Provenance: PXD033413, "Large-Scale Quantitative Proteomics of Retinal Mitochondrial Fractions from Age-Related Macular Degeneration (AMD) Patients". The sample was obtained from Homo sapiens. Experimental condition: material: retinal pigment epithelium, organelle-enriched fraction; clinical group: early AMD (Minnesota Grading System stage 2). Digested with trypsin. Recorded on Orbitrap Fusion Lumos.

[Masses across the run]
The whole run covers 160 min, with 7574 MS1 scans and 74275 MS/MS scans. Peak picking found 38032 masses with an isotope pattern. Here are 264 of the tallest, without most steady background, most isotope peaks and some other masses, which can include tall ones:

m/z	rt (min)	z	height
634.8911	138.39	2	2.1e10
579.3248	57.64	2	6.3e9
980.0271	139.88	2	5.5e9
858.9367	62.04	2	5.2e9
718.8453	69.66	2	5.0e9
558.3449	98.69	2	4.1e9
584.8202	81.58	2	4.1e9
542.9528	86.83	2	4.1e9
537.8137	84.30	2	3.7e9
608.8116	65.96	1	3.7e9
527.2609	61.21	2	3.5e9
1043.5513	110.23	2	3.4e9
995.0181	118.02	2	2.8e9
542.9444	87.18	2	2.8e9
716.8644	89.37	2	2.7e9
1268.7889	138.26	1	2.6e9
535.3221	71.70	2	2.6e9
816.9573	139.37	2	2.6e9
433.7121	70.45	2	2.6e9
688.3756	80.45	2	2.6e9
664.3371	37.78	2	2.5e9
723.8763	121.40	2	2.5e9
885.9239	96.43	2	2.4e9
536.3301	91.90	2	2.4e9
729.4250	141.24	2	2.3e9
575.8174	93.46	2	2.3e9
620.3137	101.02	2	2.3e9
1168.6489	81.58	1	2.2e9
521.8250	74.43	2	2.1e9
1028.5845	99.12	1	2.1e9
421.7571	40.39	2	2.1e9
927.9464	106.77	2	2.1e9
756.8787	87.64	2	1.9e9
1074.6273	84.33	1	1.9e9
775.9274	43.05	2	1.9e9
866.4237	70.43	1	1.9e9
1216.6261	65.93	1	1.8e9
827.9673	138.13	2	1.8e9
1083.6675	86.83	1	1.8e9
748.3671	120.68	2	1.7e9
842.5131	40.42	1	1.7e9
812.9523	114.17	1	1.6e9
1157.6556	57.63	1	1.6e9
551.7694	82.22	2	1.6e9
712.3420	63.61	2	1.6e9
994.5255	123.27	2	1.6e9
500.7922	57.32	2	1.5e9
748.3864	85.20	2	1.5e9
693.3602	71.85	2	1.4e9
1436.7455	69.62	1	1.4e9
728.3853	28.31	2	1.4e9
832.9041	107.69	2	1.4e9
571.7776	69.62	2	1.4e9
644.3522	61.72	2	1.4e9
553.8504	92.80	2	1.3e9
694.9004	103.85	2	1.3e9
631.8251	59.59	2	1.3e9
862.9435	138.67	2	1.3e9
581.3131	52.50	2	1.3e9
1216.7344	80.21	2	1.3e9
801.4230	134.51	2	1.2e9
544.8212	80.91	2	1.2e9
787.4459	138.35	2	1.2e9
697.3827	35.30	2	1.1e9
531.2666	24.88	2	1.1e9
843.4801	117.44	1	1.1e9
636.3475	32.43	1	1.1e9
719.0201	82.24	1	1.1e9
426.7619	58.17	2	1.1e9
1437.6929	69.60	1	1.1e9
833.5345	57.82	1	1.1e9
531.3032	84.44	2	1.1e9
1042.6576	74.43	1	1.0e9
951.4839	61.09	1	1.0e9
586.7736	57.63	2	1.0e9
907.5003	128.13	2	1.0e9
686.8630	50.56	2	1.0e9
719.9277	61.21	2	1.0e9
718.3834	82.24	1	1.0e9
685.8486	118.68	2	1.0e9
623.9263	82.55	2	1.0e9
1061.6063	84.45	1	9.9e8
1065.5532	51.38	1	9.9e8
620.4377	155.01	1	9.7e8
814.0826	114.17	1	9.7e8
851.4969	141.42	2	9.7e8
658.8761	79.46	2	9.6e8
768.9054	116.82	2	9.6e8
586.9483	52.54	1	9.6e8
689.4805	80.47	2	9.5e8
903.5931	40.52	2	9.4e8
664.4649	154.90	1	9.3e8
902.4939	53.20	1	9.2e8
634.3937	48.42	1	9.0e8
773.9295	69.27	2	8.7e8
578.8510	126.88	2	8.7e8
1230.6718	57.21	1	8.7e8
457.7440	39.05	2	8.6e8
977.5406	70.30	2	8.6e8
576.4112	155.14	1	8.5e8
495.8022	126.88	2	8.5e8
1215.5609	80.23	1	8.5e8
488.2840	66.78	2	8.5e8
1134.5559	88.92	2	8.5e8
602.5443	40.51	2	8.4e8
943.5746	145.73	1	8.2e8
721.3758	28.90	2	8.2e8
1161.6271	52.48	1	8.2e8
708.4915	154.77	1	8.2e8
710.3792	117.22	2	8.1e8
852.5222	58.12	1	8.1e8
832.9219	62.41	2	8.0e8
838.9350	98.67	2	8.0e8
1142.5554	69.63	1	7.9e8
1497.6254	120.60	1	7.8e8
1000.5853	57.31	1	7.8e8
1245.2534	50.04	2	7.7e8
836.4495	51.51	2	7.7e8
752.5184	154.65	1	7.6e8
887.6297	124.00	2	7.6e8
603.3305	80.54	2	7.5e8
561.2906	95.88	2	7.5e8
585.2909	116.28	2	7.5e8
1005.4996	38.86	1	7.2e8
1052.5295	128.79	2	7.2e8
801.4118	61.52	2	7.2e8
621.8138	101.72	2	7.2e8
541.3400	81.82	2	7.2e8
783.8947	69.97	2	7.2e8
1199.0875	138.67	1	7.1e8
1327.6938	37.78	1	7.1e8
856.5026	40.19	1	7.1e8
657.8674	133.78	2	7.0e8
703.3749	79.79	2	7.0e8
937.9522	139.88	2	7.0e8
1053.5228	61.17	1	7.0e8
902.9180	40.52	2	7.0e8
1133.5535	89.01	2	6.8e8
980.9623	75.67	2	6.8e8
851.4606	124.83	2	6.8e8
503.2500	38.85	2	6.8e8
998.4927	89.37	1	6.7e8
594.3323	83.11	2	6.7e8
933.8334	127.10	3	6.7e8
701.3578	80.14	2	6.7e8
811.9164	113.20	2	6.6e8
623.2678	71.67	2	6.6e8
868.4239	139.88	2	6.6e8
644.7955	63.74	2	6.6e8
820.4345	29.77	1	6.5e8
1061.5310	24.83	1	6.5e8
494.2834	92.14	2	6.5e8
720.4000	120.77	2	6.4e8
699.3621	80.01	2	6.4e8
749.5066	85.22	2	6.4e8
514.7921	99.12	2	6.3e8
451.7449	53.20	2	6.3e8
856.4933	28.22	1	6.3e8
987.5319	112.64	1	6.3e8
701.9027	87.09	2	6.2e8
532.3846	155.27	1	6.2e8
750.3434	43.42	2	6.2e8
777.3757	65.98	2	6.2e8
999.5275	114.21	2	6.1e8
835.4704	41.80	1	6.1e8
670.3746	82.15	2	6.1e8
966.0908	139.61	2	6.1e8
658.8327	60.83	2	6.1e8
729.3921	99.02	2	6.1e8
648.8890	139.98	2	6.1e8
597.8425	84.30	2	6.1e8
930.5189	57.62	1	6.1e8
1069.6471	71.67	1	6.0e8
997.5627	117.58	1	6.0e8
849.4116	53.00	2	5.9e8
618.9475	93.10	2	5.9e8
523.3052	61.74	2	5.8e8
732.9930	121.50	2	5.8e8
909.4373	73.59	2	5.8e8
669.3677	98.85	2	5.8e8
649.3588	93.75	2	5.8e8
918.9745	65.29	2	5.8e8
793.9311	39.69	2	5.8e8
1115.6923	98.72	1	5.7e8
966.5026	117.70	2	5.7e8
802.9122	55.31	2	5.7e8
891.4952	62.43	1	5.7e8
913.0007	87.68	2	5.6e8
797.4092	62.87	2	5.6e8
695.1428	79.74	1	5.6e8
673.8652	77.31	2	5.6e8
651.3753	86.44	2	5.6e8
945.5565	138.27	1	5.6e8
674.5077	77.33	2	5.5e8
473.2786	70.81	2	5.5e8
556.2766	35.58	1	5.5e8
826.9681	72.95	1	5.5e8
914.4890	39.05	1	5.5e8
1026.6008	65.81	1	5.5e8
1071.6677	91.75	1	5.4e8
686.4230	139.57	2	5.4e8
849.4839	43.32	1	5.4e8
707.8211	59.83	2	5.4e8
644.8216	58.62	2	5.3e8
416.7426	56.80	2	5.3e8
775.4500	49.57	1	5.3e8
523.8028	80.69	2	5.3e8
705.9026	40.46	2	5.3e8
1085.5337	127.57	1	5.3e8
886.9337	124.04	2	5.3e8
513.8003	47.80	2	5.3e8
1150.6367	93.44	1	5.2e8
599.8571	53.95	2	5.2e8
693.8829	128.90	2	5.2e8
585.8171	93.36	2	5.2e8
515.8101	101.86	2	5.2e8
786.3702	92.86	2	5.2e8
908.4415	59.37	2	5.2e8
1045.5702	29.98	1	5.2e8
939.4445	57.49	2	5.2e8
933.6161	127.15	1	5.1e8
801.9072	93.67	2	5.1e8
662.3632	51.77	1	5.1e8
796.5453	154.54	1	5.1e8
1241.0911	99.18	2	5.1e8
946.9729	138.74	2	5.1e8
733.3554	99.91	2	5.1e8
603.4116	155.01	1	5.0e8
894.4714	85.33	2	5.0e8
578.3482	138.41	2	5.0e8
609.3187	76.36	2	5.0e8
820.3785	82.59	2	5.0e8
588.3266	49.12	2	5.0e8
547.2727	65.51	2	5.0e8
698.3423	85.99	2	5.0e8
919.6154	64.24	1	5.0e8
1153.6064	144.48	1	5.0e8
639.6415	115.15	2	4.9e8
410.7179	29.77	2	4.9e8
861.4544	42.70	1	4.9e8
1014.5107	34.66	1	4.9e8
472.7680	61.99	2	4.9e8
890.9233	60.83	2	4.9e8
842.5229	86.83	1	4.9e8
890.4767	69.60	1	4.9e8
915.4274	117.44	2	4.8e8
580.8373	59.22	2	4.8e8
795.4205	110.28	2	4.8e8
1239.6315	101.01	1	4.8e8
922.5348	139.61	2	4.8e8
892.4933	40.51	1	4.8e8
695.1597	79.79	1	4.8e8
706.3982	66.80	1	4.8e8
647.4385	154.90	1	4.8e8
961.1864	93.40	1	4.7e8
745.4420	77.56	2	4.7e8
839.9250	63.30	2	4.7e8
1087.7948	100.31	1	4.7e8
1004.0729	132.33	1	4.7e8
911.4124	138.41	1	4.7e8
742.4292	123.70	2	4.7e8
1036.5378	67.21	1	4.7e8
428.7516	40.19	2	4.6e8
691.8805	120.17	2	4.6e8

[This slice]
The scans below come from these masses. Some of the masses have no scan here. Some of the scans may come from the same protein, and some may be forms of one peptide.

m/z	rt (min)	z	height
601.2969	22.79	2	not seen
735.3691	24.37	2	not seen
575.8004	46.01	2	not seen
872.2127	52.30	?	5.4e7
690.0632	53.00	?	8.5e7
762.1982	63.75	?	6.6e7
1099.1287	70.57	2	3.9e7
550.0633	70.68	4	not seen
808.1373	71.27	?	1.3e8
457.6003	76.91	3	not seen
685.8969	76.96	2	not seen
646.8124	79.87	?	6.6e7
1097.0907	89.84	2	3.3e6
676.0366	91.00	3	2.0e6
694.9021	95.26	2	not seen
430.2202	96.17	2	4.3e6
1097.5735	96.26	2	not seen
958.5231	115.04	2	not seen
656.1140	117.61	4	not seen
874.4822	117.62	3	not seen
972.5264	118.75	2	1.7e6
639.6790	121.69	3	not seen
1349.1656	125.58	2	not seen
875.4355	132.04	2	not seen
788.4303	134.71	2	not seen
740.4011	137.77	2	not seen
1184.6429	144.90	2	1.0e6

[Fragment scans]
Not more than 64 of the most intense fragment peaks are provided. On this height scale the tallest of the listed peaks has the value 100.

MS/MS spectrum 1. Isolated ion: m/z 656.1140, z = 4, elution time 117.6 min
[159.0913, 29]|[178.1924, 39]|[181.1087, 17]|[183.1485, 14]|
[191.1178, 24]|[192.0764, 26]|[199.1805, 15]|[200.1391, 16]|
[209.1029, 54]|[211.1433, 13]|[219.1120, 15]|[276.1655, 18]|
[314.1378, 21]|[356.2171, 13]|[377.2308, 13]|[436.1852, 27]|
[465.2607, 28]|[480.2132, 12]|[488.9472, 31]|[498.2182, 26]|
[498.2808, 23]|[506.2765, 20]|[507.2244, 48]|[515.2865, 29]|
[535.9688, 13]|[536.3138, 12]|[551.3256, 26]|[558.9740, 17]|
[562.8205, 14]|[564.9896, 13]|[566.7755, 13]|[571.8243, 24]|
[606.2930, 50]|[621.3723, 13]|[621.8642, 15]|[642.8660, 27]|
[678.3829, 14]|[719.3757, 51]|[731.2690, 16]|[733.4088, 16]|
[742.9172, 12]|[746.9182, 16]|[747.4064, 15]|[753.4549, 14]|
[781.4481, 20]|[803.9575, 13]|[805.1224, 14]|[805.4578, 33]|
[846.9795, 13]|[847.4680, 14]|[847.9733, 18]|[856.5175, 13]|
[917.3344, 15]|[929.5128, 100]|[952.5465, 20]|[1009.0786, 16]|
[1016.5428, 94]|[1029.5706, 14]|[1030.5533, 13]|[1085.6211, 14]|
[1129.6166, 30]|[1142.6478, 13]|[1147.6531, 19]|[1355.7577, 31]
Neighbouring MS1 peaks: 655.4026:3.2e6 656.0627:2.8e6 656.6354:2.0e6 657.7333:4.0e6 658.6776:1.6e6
Fragment ions: 436.1852 [y3], 507.2244 [y4], 606.2930 [y5], 719.3757 [y6], 929.5128 [y8], 465.2607 [y8^2+], 1016.5428 [y9], 1129.6166 [y10], 847.4680 [y16^2+], 805.1224 [y22^3+], 209.1029 [b2], 781.4481 [b7], 1029.5706 [b9], 515.2865 [b9^2+], 1142.6478 [b10], 571.8243 [b10^2+], 621.3723 [b11^2+], 1355.7577 [b13], 678.3829 [b13^2+], 746.9182 [b14^2+], 498.2808 [b14^3+], 535.9688 [b15^3+], 846.9795 [b16^2+], 564.9896 [b16^3+], 506.2765 [b9-H2O^2+], 562.8205 [b10-H2O^2+], 181.1087 [a2], 753.4549 [a7], 183.1485 [internal-PL-CO], 211.1433 [internal-PL], 805.4578 [y22^3+ iso1], 847.9733 [y16^2+ iso1]
Candidate sequences:
#1 AHGVRFIFTLVGGHISPLLVAC[+57.0215]EK, 99%

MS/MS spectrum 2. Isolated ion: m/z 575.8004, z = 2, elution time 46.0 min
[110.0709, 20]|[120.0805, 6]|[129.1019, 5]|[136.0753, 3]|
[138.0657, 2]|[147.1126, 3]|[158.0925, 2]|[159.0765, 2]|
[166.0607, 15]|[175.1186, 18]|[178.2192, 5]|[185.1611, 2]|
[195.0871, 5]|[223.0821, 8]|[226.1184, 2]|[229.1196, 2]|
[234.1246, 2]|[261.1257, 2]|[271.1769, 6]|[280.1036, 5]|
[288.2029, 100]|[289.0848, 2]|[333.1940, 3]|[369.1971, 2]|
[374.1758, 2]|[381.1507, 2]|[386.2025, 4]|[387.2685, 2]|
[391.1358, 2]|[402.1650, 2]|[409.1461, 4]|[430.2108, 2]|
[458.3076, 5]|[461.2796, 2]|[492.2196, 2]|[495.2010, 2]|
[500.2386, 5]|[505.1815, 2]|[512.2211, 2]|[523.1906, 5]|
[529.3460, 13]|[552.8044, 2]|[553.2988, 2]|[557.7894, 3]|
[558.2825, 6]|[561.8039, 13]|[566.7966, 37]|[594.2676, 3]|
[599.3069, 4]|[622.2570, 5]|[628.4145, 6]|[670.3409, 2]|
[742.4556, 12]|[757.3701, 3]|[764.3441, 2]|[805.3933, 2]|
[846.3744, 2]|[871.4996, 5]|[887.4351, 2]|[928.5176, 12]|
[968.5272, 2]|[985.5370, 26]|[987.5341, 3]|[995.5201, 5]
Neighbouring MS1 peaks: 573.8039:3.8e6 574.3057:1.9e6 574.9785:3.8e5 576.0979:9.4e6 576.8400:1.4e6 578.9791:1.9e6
Fragment ions: 175.1186 [y1], 288.2029 [y2], 387.2685 [y3], 458.3076 [y4], 529.3460 [y5], 628.4145 [y6], 742.4556 [y7], 871.4996 [y8], 928.5176 [y9], 985.5370 [y10], 166.0607 [b1], 223.0821 [b2], 280.1036 [b3], 409.1461 [b4], 523.1906 [b5], 622.2570 [b6], 158.0925 [y1-NH3], 271.1769 [y2-NH3], 391.1358 [b4-H2O], 505.1815 [b5-H2O], 846.3744 [b9-NH3], 138.0657 [a1], 195.0871 [a2], 381.1507 [a4], 566.7966 [parent-H2O^2+], 110.0709 [immonium H]
Candidate sequences:
#1 [+27.9949]-HGGENVAAVLR, 90%

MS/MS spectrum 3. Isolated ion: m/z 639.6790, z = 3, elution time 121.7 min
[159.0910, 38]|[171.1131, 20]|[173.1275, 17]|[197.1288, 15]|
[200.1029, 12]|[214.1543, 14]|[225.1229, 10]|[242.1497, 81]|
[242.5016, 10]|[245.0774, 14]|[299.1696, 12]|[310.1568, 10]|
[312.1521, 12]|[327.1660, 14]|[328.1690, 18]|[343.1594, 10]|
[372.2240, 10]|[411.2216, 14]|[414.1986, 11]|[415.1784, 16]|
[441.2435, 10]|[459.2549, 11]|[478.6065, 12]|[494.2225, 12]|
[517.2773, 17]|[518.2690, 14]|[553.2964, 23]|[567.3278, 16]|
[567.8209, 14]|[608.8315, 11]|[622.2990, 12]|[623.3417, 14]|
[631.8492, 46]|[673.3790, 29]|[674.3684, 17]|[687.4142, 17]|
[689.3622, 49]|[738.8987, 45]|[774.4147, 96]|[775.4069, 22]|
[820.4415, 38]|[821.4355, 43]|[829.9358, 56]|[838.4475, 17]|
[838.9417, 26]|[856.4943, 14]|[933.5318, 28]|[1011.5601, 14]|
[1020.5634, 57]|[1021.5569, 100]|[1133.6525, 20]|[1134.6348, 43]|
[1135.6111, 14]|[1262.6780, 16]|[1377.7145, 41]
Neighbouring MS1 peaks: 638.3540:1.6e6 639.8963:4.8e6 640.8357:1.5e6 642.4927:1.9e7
Fragment ions: 517.2773 [y4], 673.3790 [y5], 820.4415 [y6], 933.5318 [y7], 1020.5634 [y8], 1133.6525 [y9], 567.3278 [y9^2+], 1262.6780 [y10], 631.8492 [y10^2+], 1377.7145 [y11], 689.3622 [y11^2+], 738.8987 [y12^2+], 774.4147 [y13^2+], 838.4475 [y14^2+], 242.1497 [b3], 441.2435 [b5], 623.3417 [y10-NH3^2+], 829.9358 [y14-NH3^2+], 214.1543 [a3], 171.1131 [internal-AV], 200.1029 [internal-QA], 245.0774 [internal-DQ[+0.9840]], 299.1696 [internal-QAV], 414.1986 [internal-QAVD], 415.1784 [internal-AVDQ[+0.9840]], 838.9417 [y14^2+ iso1]
Candidate sequences:
#1 GALQAVDQ[+0.9840]LSLFRPLC[+57.0215]K, 85%

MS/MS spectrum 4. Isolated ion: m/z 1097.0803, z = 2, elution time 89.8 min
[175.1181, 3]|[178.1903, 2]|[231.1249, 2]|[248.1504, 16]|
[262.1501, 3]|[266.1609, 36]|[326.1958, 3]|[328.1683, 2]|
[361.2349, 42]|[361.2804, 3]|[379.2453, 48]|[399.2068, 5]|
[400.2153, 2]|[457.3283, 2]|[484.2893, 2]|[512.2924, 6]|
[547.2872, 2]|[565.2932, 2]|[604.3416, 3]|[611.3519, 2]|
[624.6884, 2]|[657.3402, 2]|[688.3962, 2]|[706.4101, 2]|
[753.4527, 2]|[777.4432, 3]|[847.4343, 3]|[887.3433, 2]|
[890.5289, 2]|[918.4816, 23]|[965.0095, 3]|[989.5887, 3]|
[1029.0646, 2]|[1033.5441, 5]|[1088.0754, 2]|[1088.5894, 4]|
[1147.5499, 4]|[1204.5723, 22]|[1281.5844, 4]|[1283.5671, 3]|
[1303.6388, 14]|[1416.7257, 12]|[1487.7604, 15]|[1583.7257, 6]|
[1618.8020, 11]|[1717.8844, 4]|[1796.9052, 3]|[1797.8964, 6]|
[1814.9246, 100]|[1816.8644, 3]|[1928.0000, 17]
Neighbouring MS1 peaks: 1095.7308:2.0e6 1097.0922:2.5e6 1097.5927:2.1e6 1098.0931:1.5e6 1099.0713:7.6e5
Fragment ions: 175.1181 [y1], 262.1501 [y2], 604.3416 [y5], 847.4343 [y7], 918.4816 [y8], 1147.5499 [y10], 1204.5723 [y11], 1303.6388 [y12], 1416.7257 [y13], 1487.7604 [y14], 1618.8020 [y15], 1717.8844 [y16], 1814.9246 [y17], 1928.0000 [y18], 266.1609 [b2], 379.2453 [b3], 706.4101 [b6], 777.4432 [b7], 890.5289 [b8], 989.5887 [b9], 1796.9052 [y17-H2O], 1797.8964 [y17-NH3], 248.1504 [b2-H2O], 361.2349 [b3-H2O], 688.3962 [b6-H2O], 1088.0754 [parent-H2O^2+], 328.1683 [internal-PVM], 399.2068 [internal-PVMA], 512.2924 [internal-PVMAL]
Candidate sequences:
#1 HKIPVMALVGNDAGWTQISR, 99%

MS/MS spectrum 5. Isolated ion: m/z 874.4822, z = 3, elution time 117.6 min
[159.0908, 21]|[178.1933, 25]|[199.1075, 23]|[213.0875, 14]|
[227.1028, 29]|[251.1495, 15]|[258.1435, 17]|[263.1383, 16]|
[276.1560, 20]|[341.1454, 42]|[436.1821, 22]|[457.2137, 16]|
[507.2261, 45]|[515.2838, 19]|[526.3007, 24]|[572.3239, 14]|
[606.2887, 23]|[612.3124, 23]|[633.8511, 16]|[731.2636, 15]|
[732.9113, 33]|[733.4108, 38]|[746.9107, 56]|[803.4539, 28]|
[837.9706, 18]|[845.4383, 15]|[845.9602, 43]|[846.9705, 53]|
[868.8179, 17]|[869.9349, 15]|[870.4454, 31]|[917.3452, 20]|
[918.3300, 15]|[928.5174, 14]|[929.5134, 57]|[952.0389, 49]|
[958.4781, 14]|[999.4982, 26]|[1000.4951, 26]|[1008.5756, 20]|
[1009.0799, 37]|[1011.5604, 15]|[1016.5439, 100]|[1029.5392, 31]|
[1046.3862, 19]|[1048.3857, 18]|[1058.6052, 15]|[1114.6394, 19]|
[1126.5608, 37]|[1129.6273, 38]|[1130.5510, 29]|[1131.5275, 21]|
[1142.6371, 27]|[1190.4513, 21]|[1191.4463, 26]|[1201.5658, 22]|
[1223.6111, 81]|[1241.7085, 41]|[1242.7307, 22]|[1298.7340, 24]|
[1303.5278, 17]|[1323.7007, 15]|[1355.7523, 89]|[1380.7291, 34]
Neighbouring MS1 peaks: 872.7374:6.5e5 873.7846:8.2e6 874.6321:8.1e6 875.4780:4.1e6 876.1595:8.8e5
Same neutral mass as scan 1, at another charge and at about the same time. The peaks in common include that scan's b14^2+, b16^2+, y3, y4, y5, y8, y9 and y10.
Fragment ions: 276.1560 [y2], 436.1821 [y3], 507.2261 [y4], 606.2887 [y5], 929.5134 [y8], 1016.5439 [y9], 1129.6273 [y10], 633.8511 [y11^2+], 1323.7007 [y12], 1380.7291 [y13], 928.5174 [b8], 515.2838 [b9^2+], 1142.6371 [b10], 1241.7085 [b11], 1298.7340 [b12], 1355.7523 [b13], 746.9107 [b14^2+], 803.4539 [b15^2+], 846.9705 [b16^2+], 952.0389 [b18^2+], 1008.5756 [b19^2+], 258.1435 [y2-H2O], 999.4982 [y9-NH3], 1011.5604 [b9-H2O], 837.9706 [b16-H2O^2+], 868.8179 [parent-NH3^3+], 251.1495 [internal-HI], 1000.4951 [y9-NH3 iso1], 1009.0799 [b19^2+ iso1]
Candidate sequences:
#1 AHGVRFIFTLVGGHISPLLVAC[+57.0215]EK, 99%
Apparently also in the isolation window: KPDC[+57.0215]DDWESGLNAMEC[+57.0215]ALHLEK/3 at m/z 873.38, with 526.3007 [y4], 731.2636 [b6], 870.4454 [y7], 917.3452 [b7], 1046.3862 [b8], 1201.5658 [y10], 1303.5278 [b11]

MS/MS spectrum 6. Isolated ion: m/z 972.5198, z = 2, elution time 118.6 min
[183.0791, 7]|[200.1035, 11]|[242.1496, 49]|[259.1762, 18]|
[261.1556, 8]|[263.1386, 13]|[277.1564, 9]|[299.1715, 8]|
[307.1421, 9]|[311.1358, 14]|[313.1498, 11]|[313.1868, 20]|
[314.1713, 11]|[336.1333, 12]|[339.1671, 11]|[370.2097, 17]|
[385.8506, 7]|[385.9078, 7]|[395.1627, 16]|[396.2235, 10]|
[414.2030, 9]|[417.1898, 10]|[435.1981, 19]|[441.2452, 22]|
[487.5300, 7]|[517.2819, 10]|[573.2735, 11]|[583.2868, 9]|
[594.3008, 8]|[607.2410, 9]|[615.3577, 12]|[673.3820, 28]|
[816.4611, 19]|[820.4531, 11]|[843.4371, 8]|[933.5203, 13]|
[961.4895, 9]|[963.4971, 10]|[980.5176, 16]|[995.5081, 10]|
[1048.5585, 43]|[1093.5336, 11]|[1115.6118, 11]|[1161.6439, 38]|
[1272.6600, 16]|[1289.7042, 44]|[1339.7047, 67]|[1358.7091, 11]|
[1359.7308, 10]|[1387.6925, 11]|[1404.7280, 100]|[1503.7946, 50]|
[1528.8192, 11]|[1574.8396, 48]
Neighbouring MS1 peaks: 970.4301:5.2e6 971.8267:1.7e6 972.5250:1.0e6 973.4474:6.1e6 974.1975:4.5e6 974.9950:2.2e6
Relative to scan 3, the neutral mass is about 27.01 Da heavier. Recurring here: that scan's b3, b5, y4, y5 and y6. Moved by the same mass: scan 3's y10 to 1289.7042, y11 to 1404.7280.
Fragment ions: 307.1421 [y2], 517.2819 [y4], 673.3820 [y5], 820.4531 [y6], 1048.5585 [y8], 1161.6439 [y9], 1289.7042 [y10], 1404.7280 [y11], 1503.7946 [y12], 1574.8396 [y13], 242.1496 [b3], 370.2097 [b4], 441.2452 [b5], 1272.6600 [y10-NH3], 1387.6925 [y11-NH3], 843.4371 [y14-NH3^2+], 200.1035 [internal-QA], 299.1715 [internal-QAV], 313.1868 [internal-ALQ]
Candidate sequences:
#1 GALQAVDQLS[+27.9949]LFRPLC[+57.0215]K, 90%

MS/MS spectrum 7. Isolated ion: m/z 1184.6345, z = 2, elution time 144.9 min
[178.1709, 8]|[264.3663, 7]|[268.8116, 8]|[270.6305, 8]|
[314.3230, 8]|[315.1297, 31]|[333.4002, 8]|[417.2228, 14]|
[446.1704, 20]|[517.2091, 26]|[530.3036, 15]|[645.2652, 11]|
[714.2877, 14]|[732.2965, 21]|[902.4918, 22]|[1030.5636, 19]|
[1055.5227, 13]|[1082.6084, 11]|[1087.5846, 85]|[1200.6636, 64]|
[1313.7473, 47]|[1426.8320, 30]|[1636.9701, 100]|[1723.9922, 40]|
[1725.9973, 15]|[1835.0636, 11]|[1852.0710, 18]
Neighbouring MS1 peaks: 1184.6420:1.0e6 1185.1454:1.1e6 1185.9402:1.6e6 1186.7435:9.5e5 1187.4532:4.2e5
Fragment ions: 417.2228 [y3], 530.3036 [y4], 902.4918 [y8], 1030.5636 [y10], 1087.5846 [y11], 1200.6636 [y12], 1313.7473 [y13], 1426.8320 [y14], 1636.9701 [y16], 1723.9922 [y17], 1852.0710 [y18], 315.1297 [b3], 446.1704 [b4], 517.2091 [b5], 645.2652 [b6], 732.2965 [b7], 1055.5227 [b10], 1835.0636 [y18-NH3], 1082.6084 [y21-H2O^2+], 714.2877 [b7-H2O]
Candidate sequences:
#1 N[+0.9840]AQMAQSPILLLGGAASTLLQNR, 80%
#2 NAQ[+0.9840]MAQSPILLLGGAASTLLQNR, 15%
These differ only in where the modification sits.

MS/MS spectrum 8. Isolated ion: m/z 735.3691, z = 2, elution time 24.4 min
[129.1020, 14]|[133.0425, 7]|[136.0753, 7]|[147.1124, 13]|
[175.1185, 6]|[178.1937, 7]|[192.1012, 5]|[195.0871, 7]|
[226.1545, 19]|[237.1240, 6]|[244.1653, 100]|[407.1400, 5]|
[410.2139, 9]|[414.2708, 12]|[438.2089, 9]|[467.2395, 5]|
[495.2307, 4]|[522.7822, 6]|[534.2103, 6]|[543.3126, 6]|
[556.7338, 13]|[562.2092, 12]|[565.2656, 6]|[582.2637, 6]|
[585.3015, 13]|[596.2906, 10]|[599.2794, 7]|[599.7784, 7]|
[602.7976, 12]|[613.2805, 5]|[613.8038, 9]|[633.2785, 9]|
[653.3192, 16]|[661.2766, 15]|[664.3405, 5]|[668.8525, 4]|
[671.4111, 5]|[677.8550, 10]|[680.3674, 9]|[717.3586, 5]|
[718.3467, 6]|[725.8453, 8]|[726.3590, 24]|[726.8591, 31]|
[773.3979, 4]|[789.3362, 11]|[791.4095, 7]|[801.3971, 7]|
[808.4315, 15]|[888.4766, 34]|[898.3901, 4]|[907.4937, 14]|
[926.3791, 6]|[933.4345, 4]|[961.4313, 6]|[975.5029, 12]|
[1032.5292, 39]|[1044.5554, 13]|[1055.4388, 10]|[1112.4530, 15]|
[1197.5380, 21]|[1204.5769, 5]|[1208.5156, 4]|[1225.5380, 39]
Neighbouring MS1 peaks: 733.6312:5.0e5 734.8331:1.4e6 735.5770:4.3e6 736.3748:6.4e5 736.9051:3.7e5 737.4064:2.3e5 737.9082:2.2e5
Fragment ions: 175.1185 [y1], 888.4766 [y8], 975.5029 [y9], 1032.5292 [y10], 585.3015 [y11^2+], 613.8038 [y12^2+], 677.8550 [y13^2+], 438.2089 [b4], 495.2307 [b5], 582.2637 [b6], 668.8525 [y13-H2O^2+], 410.2139 [a4], 726.3590 [parent-H2O^2+], 726.8591 [parent-NH3^2+]
Candidate sequences:
#1 DKGHGSPSTSEVLR, 99%

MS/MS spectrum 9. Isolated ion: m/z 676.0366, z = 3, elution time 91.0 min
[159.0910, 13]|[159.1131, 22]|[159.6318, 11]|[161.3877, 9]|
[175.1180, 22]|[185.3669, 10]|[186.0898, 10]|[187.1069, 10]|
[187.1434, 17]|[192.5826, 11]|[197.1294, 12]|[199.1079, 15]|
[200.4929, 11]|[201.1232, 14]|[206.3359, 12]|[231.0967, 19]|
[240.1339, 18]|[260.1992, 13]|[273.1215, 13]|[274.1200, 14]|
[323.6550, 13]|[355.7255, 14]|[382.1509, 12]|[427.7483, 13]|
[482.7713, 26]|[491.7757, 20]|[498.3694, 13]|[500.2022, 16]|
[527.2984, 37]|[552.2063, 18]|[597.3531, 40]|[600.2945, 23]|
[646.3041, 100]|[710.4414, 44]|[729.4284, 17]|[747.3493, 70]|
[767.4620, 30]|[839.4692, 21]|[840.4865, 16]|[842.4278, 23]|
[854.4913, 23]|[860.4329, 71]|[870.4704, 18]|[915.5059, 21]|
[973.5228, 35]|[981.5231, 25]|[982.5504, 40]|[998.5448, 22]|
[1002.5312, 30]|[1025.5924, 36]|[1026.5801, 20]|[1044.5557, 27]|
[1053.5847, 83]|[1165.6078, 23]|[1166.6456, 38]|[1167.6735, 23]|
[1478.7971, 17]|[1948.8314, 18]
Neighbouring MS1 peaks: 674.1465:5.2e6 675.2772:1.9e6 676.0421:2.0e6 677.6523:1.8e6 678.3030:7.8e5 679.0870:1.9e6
Fragment ions: 646.3041 [y6], 323.6550 [y6^2+], 747.3493 [y7], 860.4329 [y8], 973.5228 [y9], 1044.5557 [y10], 597.3531 [b5], 710.4414 [b6], 355.7255 [b6^2+], 767.4620 [b7], 854.4913 [b8], 427.7483 [b8^2+], 982.5504 [b9], 491.7757 [b9^2+], 1053.5847 [b10], 527.2984 [b10^2+], 842.4278 [y8-H2O], 175.1180 [b3-H2O^2+], 482.7713 [b9-H2O^2+], 1025.5924 [a10], 199.1079 [internal-TP], 273.1215 [internal-GSQ], 500.2022 [internal-PTS[+27.9949]AD]
Candidate sequences:
#1 RPLMVLGSQALLTPTS[+27.9949]ADK, 60%
#2 RPLMVLGSQALLTPT[+27.9949]SADK, 25%
These differ only in where the modification sits.

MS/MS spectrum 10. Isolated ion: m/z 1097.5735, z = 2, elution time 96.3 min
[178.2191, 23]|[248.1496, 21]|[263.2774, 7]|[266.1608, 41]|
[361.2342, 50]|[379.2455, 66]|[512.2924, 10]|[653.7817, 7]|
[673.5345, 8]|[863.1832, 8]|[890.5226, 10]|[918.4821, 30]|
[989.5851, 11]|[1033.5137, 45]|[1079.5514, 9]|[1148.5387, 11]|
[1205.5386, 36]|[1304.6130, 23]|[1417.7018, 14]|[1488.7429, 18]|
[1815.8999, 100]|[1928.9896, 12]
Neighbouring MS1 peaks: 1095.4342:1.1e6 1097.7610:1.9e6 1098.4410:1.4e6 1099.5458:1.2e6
Against scan 4, this peptide measures about 0.99 Da heavier. The peaks in common include that scan's b2, b3, b8, b9 and y8. Moved by the same mass: that scan's y10 to 1148.5387, y11 to 1205.5386, y12 to 1304.6130, y13 to 1417.7018, y14 to 1488.7429.
Fragment ions: 918.4821 [y8], 1033.5137 [y9], 1148.5387 [y10], 1205.5386 [y11], 1304.6130 [y12], 1417.7018 [y13], 1488.7429 [y14], 1815.8999 [y17], 1928.9896 [y18], 266.1608 [b2], 379.2455 [b3], 890.5226 [b8], 989.5851 [b9], 248.1496 [b2-H2O], 361.2342 [b3-H2O], 512.2924 [internal-PVMAL]
Candidate sequences:
#1 HKIPVMALVGN[+0.9840]DAGWTQISR, 90%

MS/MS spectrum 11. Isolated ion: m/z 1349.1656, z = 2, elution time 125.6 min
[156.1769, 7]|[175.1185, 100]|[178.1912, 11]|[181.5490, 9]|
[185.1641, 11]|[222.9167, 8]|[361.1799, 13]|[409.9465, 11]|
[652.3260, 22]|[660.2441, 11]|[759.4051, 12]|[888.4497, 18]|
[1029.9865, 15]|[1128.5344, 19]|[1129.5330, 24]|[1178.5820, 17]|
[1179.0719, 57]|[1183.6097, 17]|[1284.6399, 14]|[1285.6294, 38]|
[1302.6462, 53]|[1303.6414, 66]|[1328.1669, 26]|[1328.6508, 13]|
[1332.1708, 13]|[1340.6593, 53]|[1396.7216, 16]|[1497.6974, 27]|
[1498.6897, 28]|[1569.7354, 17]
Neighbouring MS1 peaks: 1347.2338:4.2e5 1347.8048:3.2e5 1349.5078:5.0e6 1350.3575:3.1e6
Fragment ions: 175.1185 [y1], 361.1799 [y3], 759.4051 [y6], 888.4497 [y7], 1302.6462 [y10], 1178.5820 [y20^2+], 1183.6097 [b11], 1284.6399 [y10-H2O], 1285.6294 [y10-NH3], 1497.6974 [y12-NH3], 185.1641 [a2], 1340.6593 [parent-NH3^2+], 1303.6414 [y10 iso1], 1498.6897 [y12-NH3 iso1]
Candidate sequences:
#1 LVEGLQGQTWAPDWVEELREADR, 90%

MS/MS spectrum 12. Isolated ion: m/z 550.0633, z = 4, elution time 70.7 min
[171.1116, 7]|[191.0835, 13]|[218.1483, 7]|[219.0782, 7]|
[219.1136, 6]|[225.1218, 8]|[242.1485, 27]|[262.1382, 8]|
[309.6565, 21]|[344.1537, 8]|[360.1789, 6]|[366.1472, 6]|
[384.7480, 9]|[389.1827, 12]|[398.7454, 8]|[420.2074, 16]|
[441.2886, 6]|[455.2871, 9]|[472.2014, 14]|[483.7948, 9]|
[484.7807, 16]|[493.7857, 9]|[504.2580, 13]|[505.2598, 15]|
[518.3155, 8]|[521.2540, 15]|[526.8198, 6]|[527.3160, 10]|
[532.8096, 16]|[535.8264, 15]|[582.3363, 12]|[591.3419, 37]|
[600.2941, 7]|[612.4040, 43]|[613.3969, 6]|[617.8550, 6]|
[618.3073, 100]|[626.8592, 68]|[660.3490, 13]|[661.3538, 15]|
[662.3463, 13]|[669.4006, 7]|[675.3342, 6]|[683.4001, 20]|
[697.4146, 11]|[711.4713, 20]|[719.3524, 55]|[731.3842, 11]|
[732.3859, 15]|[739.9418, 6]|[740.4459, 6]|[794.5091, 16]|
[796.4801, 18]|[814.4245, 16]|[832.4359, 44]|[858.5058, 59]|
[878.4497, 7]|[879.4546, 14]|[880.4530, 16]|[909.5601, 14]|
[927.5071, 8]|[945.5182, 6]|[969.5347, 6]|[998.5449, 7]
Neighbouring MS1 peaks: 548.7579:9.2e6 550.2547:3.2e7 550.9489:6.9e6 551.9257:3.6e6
Fragment ions: 262.1382 [y2], 420.2074 [y4], 521.2540 [y5], 618.3073 [y6], 309.6565 [y6^2+], 719.3524 [y7], 360.1789 [y7^2+], 832.4359 [y8], 945.5182 [y9], 697.4146 [b6], 796.4801 [b7], 398.7454 [b7^2+], 909.5601 [b8], 455.2871 [b8^2+], 483.7948 [b9^2+], 527.3160 [b10^2+], 591.3419 [b11^2+], 626.8592 [b12^2+], 683.4001 [b13^2+], 739.9418 [b14^2+], 600.2941 [y6-H2O], 814.4245 [y8-H2O], 927.5071 [y9-H2O], 998.5449 [y10-H2O], 582.3363 [b11-H2O^2+], 617.8550 [b12-H2O^2+], 171.1116 [internal-LG], 344.1537 [internal-GSQA], 472.2014 [internal-PTSAD], 740.4459 [b14^2+ iso1]
Candidate sequences:
#1 AKRPLMVLGSQALLTPTSADK, 99%

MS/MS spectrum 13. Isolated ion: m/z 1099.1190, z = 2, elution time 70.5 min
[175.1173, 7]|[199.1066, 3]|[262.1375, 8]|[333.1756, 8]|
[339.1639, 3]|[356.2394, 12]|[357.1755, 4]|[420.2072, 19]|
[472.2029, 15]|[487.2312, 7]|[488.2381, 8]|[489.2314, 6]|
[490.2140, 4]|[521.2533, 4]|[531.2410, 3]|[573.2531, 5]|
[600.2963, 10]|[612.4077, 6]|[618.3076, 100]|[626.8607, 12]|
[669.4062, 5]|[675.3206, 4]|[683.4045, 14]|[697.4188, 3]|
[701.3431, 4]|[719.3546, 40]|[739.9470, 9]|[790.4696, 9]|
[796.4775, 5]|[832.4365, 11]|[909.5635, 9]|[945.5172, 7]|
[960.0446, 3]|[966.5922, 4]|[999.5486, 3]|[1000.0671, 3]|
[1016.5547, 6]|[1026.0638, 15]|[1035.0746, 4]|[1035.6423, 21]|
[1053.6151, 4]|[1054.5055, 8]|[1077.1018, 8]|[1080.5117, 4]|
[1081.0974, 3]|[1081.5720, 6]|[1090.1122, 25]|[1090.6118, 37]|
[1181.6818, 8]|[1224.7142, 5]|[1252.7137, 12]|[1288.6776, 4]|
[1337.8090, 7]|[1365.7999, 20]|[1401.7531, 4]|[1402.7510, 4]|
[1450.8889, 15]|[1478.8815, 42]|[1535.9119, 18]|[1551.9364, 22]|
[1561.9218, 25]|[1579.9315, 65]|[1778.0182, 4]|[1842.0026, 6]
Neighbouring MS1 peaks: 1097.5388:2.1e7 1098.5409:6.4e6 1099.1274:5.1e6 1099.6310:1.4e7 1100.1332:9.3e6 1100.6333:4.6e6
The same neutral mass as scan 12, in a different charge state and at about the same time. The peaks in common include that scan's b14^2+, y2, y4, y5, y6, y7, y8 and y9.
Fragment ions: 262.1375 [y2], 333.1756 [y3], 420.2072 [y4], 521.2533 [y5], 618.3076 [y6], 719.3546 [y7], 832.4365 [y8], 945.5172 [y9], 1016.5547 [y10], 1288.6776 [y13], 1401.7531 [y14], 1842.0026 [y18], 999.5486 [y19^2+], 356.2394 [b3], 697.4188 [b6], 796.4775 [b7], 909.5635 [b8], 966.5922 [b9], 1053.6151 [b10], 1181.6818 [b11], 1252.7137 [b12], 626.8607 [b12^2+], 1365.7999 [b13], 683.4045 [b13^2+], 1478.8815 [b14], 739.9470 [b14^2+], 1579.9315 [b15], 790.4696 [b15^2+], 1778.0182 [b17], 1026.0638 [b20^2+], 600.2963 [y6-H2O], 701.3431 [y7-H2O], 1561.9218 [b15-H2O], 960.0446 [b19-NH3^2+], 1224.7142 [a12], 1337.8090 [a13], 1450.8889 [a14], 1551.9364 [a15], 1090.1122 [parent-H2O^2+], 1090.6118 [parent-NH3^2+], 199.1066 [internal-TP], 357.1755 [internal-PTSA], 472.2029 [internal-PTSAD], 1402.7510 [y14 iso1]
Candidate sequences:
#1 AKRPLMVLGSQALLTPTSADK, 99%

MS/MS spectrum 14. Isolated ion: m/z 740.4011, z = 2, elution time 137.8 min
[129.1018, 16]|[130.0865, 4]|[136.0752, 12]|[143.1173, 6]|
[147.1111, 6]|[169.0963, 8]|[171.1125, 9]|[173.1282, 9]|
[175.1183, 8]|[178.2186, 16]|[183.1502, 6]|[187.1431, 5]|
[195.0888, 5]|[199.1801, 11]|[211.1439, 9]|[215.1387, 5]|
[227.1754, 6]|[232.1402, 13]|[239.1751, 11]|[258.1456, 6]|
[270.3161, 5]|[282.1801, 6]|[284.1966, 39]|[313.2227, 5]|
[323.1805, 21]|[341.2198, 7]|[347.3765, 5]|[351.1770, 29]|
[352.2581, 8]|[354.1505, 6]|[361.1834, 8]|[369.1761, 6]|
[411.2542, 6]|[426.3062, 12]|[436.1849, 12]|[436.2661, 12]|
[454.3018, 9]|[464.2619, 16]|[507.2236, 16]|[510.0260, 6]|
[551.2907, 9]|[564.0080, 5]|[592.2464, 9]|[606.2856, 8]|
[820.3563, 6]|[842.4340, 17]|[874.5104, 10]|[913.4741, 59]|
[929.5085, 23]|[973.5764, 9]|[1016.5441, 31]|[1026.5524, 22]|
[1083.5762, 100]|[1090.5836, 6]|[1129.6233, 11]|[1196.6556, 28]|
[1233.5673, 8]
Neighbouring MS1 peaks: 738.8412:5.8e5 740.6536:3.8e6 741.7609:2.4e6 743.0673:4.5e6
Relative to scan 5, this peptide measures about 1141.64 Da lighter. Recurring here: scan 5's y3, y4, y5, y8, y9 and y10.
Fragment ions: 147.1111 [y1], 436.1849 [y3], 507.2236 [y4], 606.2856 [y5], 929.5085 [y8], 1016.5441 [y9], 1129.6233 [y10], 351.1770 [b4], 464.2619 [b5], 551.2907 [b6], 874.5104 [b9], 973.5764 [b10], 130.0865 [y1-NH3], 258.1456 [y2-H2O], 129.1018 [a2], 323.1805 [a4], 436.2661 [a5], 284.1966 [internal-LVA]
Candidate sequences:
#1 VGGHISPLLVAC[+57.0215]EK, 99%

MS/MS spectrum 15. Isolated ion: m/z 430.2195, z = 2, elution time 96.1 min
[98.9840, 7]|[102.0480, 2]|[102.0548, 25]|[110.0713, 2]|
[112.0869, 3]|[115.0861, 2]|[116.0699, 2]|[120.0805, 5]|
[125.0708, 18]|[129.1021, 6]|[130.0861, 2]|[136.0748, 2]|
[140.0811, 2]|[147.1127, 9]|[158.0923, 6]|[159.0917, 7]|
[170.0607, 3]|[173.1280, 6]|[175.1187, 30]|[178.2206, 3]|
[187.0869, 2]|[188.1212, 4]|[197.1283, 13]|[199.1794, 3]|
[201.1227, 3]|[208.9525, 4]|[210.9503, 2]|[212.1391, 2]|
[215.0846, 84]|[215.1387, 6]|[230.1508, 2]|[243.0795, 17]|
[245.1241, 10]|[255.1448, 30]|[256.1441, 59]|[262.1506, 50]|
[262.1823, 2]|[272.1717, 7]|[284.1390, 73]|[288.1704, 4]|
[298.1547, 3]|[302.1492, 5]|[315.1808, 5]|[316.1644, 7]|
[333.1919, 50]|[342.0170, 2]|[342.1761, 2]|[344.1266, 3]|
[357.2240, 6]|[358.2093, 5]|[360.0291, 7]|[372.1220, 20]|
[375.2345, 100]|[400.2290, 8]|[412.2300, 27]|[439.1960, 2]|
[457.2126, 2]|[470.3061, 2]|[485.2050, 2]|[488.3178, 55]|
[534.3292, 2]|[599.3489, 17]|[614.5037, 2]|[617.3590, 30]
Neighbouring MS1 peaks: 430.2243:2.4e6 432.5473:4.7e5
Fragment ions: 175.1187 [y1], 262.1506 [y2], 375.2345 [y3], 488.3178 [y4], 617.3590 [y5], 243.0795 [b2], 372.1220 [b3], 485.2050 [b4], 158.0923 [y1-NH3], 245.1241 [y2-NH3], 357.2240 [y3-H2O], 358.2093 [y3-NH3], 470.3061 [y4-H2O], 599.3489 [y5-H2O], 215.0846 [a2], 344.1266 [a3], 457.2126 [a4], 173.1280 [internal-LS-CO], 201.1227 [internal-LS], 102.0548 [immonium E], 112.0869 [immonium R-NH3]
Candidate sequences:
#1 C[+39.9949]VEILSR, 75%

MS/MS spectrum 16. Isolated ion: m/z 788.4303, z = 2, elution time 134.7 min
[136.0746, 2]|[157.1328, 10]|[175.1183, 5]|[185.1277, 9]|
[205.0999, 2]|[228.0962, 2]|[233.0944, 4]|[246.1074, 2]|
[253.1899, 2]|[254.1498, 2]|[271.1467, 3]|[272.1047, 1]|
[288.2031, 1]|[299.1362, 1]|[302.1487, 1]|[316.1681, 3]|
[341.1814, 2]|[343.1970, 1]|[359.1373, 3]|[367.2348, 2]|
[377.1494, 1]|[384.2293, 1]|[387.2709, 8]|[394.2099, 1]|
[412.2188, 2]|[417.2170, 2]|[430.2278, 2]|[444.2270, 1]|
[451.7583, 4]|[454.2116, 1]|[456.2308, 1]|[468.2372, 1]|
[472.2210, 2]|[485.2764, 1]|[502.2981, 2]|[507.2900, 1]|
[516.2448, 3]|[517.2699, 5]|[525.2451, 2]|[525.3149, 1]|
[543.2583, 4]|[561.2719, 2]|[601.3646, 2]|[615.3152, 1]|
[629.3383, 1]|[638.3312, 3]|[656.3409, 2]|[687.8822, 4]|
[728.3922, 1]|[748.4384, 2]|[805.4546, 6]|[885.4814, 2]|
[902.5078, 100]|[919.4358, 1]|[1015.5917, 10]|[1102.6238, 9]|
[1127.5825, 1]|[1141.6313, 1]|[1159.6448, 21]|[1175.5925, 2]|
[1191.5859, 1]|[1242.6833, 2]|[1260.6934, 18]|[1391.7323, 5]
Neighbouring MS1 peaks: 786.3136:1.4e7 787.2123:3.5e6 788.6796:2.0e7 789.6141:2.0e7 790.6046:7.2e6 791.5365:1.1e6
Fragment ions: 175.1183 [y1], 288.2031 [y2], 387.2709 [y3], 502.2981 [y4], 601.3646 [y5], 748.4384 [y6], 805.4546 [y7], 902.5078 [y8], 451.7583 [y8^2+], 1015.5917 [y9], 1102.6238 [y10], 1159.6448 [y11], 1260.6934 [y12], 1391.7323 [y13], 185.1277 [b2], 316.1681 [b3], 417.2170 [b4], 561.2719 [b6], 485.2764 [y4-NH3], 885.4814 [y8-NH3], 1141.6313 [y11-H2O], 1242.6833 [y12-H2O], 456.2308 [b5-H2O], 543.2583 [b6-H2O], 656.3409 [b7-H2O], 157.1328 [a2], 205.0999 [internal-MT-CO], 228.0962 [internal-TGS-H2O], 233.0944 [internal-MT], 246.1074 [internal-TGS], 302.1487 [internal-PGF], 377.1494 [internal-MTGS], 516.2448 [internal-PGFVD], 615.3152 [internal-PGFVDV]
Candidate sequences:
#1 ALMTGSLPGFVDVIR, 99%

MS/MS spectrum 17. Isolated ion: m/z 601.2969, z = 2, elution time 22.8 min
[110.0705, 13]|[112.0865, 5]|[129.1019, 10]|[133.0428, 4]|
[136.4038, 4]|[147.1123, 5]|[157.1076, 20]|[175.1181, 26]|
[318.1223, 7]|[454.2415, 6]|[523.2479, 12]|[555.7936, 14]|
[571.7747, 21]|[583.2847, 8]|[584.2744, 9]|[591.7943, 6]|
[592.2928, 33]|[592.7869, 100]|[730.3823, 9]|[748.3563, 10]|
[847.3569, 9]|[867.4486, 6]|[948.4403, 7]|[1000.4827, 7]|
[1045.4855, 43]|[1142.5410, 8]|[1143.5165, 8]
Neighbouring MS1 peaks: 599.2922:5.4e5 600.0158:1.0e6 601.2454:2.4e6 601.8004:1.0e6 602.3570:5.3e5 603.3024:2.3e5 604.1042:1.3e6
Fragment ions: 175.1181 [y1], 748.3563 [y5], 948.4403 [y7], 1045.4855 [y8], 523.2479 [y8^2+], 454.2415 [b4], 730.3823 [b6], 867.4486 [b7], 157.1076 [y1-H2O], 318.1223 [y2-NH3], 592.2928 [parent-H2O^2+], 592.7869 [parent-NH3^2+], 110.0705 [immonium H], 112.0865 [immonium R-NH3], 133.0428 [immonium C(cam)]
Candidate sequences:
#1 RPAEIYHC[+57.0215]R, 99%

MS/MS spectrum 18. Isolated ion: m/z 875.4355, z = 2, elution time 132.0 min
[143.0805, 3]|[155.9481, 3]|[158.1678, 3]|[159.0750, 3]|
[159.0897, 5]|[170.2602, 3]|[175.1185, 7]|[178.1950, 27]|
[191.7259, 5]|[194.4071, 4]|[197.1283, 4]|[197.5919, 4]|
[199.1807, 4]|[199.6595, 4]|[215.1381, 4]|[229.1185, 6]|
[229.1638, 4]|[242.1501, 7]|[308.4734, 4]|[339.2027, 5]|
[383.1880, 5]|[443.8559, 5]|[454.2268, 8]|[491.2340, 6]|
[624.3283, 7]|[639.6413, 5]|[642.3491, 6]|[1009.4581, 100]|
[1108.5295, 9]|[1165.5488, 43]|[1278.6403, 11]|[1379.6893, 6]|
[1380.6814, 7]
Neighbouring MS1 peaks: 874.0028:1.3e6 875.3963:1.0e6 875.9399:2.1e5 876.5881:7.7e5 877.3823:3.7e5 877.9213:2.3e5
Fragment ions: none made
Candidate sequences: no peptide assigned

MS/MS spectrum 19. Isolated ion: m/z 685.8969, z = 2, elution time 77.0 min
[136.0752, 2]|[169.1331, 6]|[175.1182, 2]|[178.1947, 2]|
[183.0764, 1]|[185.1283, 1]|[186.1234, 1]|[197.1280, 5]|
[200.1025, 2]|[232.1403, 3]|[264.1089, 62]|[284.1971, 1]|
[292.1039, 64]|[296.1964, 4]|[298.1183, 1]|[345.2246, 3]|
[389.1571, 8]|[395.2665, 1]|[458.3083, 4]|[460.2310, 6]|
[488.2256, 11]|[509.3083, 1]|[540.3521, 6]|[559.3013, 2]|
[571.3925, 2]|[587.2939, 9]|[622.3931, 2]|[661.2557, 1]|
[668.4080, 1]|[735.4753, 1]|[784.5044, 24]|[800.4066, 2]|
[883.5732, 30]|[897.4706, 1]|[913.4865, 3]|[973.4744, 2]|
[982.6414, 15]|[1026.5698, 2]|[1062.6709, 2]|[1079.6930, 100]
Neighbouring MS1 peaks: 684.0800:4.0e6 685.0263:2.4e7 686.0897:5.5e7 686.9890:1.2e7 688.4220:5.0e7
Fragment ions: 175.1182 [y1], 232.1403 [y2], 345.2246 [y3], 458.3083 [y4], 571.3925 [y5], 784.5044 [y7], 883.5732 [y8], 982.6414 [y9], 1079.6930 [y10], 540.3521 [y10^2+], 292.1039 [b3], 389.1571 [b4], 488.2256 [b5], 587.2939 [b6], 800.4066 [b8], 913.4865 [b9], 1026.5698 [b10], 668.4080 [y6-NH3], 1062.6709 [y10-NH3], 264.1089 [a3], 460.2310 [a5], 559.3013 [a6], 169.1331 [internal-PV-CO], 197.1280 [internal-PV], 284.1971 [internal-LIG], 296.1964 [internal-PVV], 395.2665 [internal-PVVV], 509.3083 [internal-PVVVN], 622.3931 [internal-PVVVNI]
Candidate sequences:
#1 D[-18.0106]GHPVVVNILIGR, 85%

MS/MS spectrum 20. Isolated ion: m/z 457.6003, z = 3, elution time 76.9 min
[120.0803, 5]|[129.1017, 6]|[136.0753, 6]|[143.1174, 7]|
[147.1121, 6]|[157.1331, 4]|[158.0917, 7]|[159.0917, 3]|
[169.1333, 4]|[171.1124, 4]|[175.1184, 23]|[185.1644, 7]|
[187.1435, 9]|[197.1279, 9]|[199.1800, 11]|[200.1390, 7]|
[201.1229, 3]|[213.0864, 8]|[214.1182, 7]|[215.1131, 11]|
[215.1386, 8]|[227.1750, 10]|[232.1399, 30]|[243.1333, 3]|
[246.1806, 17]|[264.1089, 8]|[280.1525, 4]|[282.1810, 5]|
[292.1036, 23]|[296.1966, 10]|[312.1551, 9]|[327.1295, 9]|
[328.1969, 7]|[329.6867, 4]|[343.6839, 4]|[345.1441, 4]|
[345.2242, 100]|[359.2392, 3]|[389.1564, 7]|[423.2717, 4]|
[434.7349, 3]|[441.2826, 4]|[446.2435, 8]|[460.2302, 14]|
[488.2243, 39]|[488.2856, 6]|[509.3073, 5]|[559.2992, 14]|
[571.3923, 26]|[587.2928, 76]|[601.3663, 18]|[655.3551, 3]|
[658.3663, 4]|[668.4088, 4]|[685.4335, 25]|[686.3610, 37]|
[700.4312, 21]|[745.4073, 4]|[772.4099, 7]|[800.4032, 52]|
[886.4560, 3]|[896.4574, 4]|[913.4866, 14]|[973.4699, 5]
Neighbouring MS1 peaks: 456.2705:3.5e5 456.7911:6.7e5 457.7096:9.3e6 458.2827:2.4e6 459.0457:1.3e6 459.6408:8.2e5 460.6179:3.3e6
The same neutral mass as scan 19, in a different charge state and at about the same time. Recurring here: scan 19's b5, b6, b8, b9, y1, y2, y3 and y5.
Fragment ions: 175.1184 [y1], 232.1399 [y2], 345.2242 [y3], 571.3923 [y5], 685.4335 [y6], 292.1036 [b3], 389.1564 [b4], 488.2243 [b5], 587.2928 [b6], 686.3610 [b7], 343.6839 [b7^2+], 800.4032 [b8], 913.4866 [b9], 158.0917 [y1-NH3], 215.1131 [y2-NH3], 328.1969 [y3-NH3], 441.2826 [y4-NH3], 668.4088 [y6-NH3], 896.4574 [b9-NH3], 264.1089 [a3], 460.2302 [a5], 559.2992 [a6], 658.3663 [a7], 772.4099 [a8], 143.1174 [internal-IG-CO], 169.1333 [internal-PV-CO], 171.1124 [internal-IG], 197.1279 [internal-PV], 199.1800 [internal-IL-CO], 214.1182 [internal-VN], 227.1750 [internal-IL], 296.1966 [internal-PVV], 509.3073 [internal-PVVVN]
Candidate sequences:
#1 D[-18.0106]GHPVVVNILIGR, 85%

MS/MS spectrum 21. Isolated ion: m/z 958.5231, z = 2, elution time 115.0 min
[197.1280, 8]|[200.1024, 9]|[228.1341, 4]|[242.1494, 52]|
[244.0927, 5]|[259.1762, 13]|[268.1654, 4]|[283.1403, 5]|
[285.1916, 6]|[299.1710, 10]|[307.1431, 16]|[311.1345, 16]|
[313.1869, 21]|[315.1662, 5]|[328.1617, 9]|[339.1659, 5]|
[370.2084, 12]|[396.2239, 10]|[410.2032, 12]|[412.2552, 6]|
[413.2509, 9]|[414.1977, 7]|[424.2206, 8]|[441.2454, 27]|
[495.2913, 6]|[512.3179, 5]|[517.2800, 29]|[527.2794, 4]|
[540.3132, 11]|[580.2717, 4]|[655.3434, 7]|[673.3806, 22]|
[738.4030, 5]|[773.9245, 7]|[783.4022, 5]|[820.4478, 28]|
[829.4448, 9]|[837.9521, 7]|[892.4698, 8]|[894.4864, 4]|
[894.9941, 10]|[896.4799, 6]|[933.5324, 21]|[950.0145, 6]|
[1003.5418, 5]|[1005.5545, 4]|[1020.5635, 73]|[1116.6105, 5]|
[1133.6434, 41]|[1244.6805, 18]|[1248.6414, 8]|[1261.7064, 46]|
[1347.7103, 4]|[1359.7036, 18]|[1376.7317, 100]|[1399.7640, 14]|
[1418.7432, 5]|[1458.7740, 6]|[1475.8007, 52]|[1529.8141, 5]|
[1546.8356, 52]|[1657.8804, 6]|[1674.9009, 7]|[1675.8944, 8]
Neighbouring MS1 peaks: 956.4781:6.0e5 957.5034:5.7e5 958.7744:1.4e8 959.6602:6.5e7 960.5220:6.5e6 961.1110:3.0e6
Relative to scan 3, this peptide measures about 0.98 Da lighter. The peaks in common include scan 3's b3, b5, y4, y5, y6, y7, y8 and y9. Shifted by that mass, divided by the ion's charge: scan 3's y10 to 1261.7064, y11 to 1376.7317, y12^2+ to 738.4030, y13^2+ to 773.9245, y14^2+ to 837.9521.
Fragment ions: 307.1431 [y2], 517.2800 [y4], 673.3806 [y5], 820.4478 [y6], 933.5324 [y7], 1020.5635 [y8], 1133.6434 [y9], 1261.7064 [y10], 1376.7317 [y11], 1475.8007 [y12], 738.4030 [y12^2+], 1546.8356 [y13], 773.9245 [y13^2+], 1674.9009 [y14], 837.9521 [y14^2+], 894.4864 [y15^2+], 242.1494 [b3], 370.2084 [b4], 441.2454 [b5], 540.3132 [b6], 655.3434 [b7], 783.4022 [b8], 896.4799 [b9], 1399.7640 [b13], 1003.5418 [y8-NH3], 1244.6805 [y10-NH3], 1359.7036 [y11-NH3], 1458.7740 [y12-NH3], 1529.8141 [y13-NH3], 1657.8804 [y14-NH3], 829.4448 [y14-NH3^2+], 424.2206 [b5-NH3], 413.2509 [a5], 512.3179 [a6], 950.0145 [parent-NH3^2+], 200.1024 [internal-QA], 244.0927 [internal-DQ], 299.1710 [internal-QAV], 313.1869 [internal-ALQ], 412.2552 [internal-LQAV], 414.1977 [internal-QAVD], 1675.8944 [y14 iso1]
Candidate sequences:
#1 GALQAVDQLSLFRPLC[+57.0215]K, 99%

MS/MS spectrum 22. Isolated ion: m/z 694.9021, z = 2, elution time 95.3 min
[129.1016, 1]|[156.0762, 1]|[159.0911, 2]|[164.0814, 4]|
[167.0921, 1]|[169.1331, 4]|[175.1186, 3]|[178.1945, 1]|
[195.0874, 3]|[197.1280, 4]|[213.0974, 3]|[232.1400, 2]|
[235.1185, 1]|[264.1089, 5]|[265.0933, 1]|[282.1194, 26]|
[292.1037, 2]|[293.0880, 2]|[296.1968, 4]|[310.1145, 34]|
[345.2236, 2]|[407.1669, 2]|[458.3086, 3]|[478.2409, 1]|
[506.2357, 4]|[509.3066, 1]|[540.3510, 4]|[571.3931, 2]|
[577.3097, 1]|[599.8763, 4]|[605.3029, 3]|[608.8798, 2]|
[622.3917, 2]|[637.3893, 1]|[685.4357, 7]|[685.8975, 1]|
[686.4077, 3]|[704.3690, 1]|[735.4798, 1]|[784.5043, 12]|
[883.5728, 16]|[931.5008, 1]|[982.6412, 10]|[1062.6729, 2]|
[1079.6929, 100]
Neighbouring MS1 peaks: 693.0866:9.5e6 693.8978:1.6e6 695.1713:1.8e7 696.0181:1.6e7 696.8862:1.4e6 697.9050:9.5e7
Against scan 19, this peptide measures about 18.01 Da heavier. Recurring here: that scan's y3, y4, y5, y7, y8, y9, y10 and y10^2+. Shifted by that mass: that scan's b3 to 310.1145, b4 to 407.1669, b5 to 506.2357, b6 to 605.3029, b9 to 931.5008.
Fragment ions: 175.1186 [y1], 232.1400 [y2], 345.2236 [y3], 458.3086 [y4], 571.3931 [y5], 685.4357 [y6], 784.5043 [y7], 883.5728 [y8], 982.6412 [y9], 1079.6929 [y10], 540.3510 [y10^2+], 608.8798 [y11^2+], 637.3893 [y12^2+], 310.1145 [b3], 407.1669 [b4], 506.2357 [b5], 605.3029 [b6], 704.3690 [b7], 931.5008 [b9], 1062.6729 [y10-NH3], 292.1037 [b3-H2O], 282.1194 [a3], 478.2409 [a5], 577.3097 [a6], 685.8975 [parent-H2O^2+], 167.0921 [internal-GH-CO], 169.1331 [internal-PV-CO], 195.0874 [internal-GH], 197.1280 [internal-PV], 235.1185 [internal-HP], 296.1968 [internal-PVV], 509.3066 [internal-PVVVN], 622.3917 [internal-PVVVNI]
Candidate sequences:
#1 DGHPVVVNILIGR, 99%

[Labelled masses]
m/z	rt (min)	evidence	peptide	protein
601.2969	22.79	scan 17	RPAEIYHC[+57.0215]R	MRPL22
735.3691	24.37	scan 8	DKGHGSPSTSEVLR	PIGG
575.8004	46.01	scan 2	[+27.9949]-HGGENVAAVLR	ILVBL
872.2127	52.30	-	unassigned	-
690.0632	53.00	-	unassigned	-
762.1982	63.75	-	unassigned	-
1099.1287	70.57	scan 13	AKRPLMVLGSQALLTPTSADK	ILVBL
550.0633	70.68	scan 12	AKRPLMVLGSQALLTPTSADK	ILVBL
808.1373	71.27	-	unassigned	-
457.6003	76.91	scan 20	D[-18.0106]GHPVVVNILIGR	ILVBL
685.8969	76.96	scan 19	D[-18.0106]GHPVVVNILIGR	ILVBL
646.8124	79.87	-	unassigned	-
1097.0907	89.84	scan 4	HKIPVMALVGNDAGWTQISR	ILVBL
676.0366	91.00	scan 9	RPLMVLGSQALLTPTS[+27.9949]ADK (site uncertain)	ILVBL
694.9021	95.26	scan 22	DGHPVVVNILIGR	ILVBL
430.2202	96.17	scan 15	C[+39.9949]VEILSR (uncertain)	ILVBL, if the peptide is right
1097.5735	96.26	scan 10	HKIPVMALVGN[+0.9840]DAGWTQISR	ILVBL
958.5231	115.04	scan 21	GALQAVDQLSLFRPLC[+57.0215]K	ILVBL
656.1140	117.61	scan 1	AHGVRFIFTLVGGHISPLLVAC[+57.0215]EK	ILVBL
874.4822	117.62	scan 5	AHGVRFIFTLVGGHISPLLVAC[+57.0215]EK	ILVBL
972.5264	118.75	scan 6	GALQAVDQLS[+27.9949]LFRPLC[+57.0215]K	ILVBL
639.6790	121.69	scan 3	GALQAVDQ[+0.9840]LSLFRPLC[+57.0215]K	ILVBL
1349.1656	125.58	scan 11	LVEGLQGQTWAPDWVEELREADR	ILVBL
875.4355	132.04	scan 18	unassigned	-
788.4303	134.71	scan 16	ALMTGSLPGFVDVIR	PIGG
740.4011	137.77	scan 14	VGGHISPLLVAC[+57.0215]EK	ILVBL
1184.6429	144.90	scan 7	N[+0.9840]AQMAQSPILLLGGAASTLLQNR (site uncertain)	ILVBL

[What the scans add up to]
- Scans 1, 2, 3, 4, 5, 6, 7, 9, 10, 11, 12, 13, 14, 19, 20, 21 and 22: 10 peptides of 2-hydroxyacyl-CoA lyase 2 (ILVBL, A1L0T0). These scans cover residues 53-87, 135-174, 283-303, 405-427, 537-556 and 610-622 of its 632 residues. Scan 15 may belong here too.
- Scans 8 and 16: 2 peptides of GPI ethanolamine phosphate transferase 2, catalytic subunit (PIGG, Q5H8A4). These scans cover residues 121-135 and 634-647 of its 983 residues.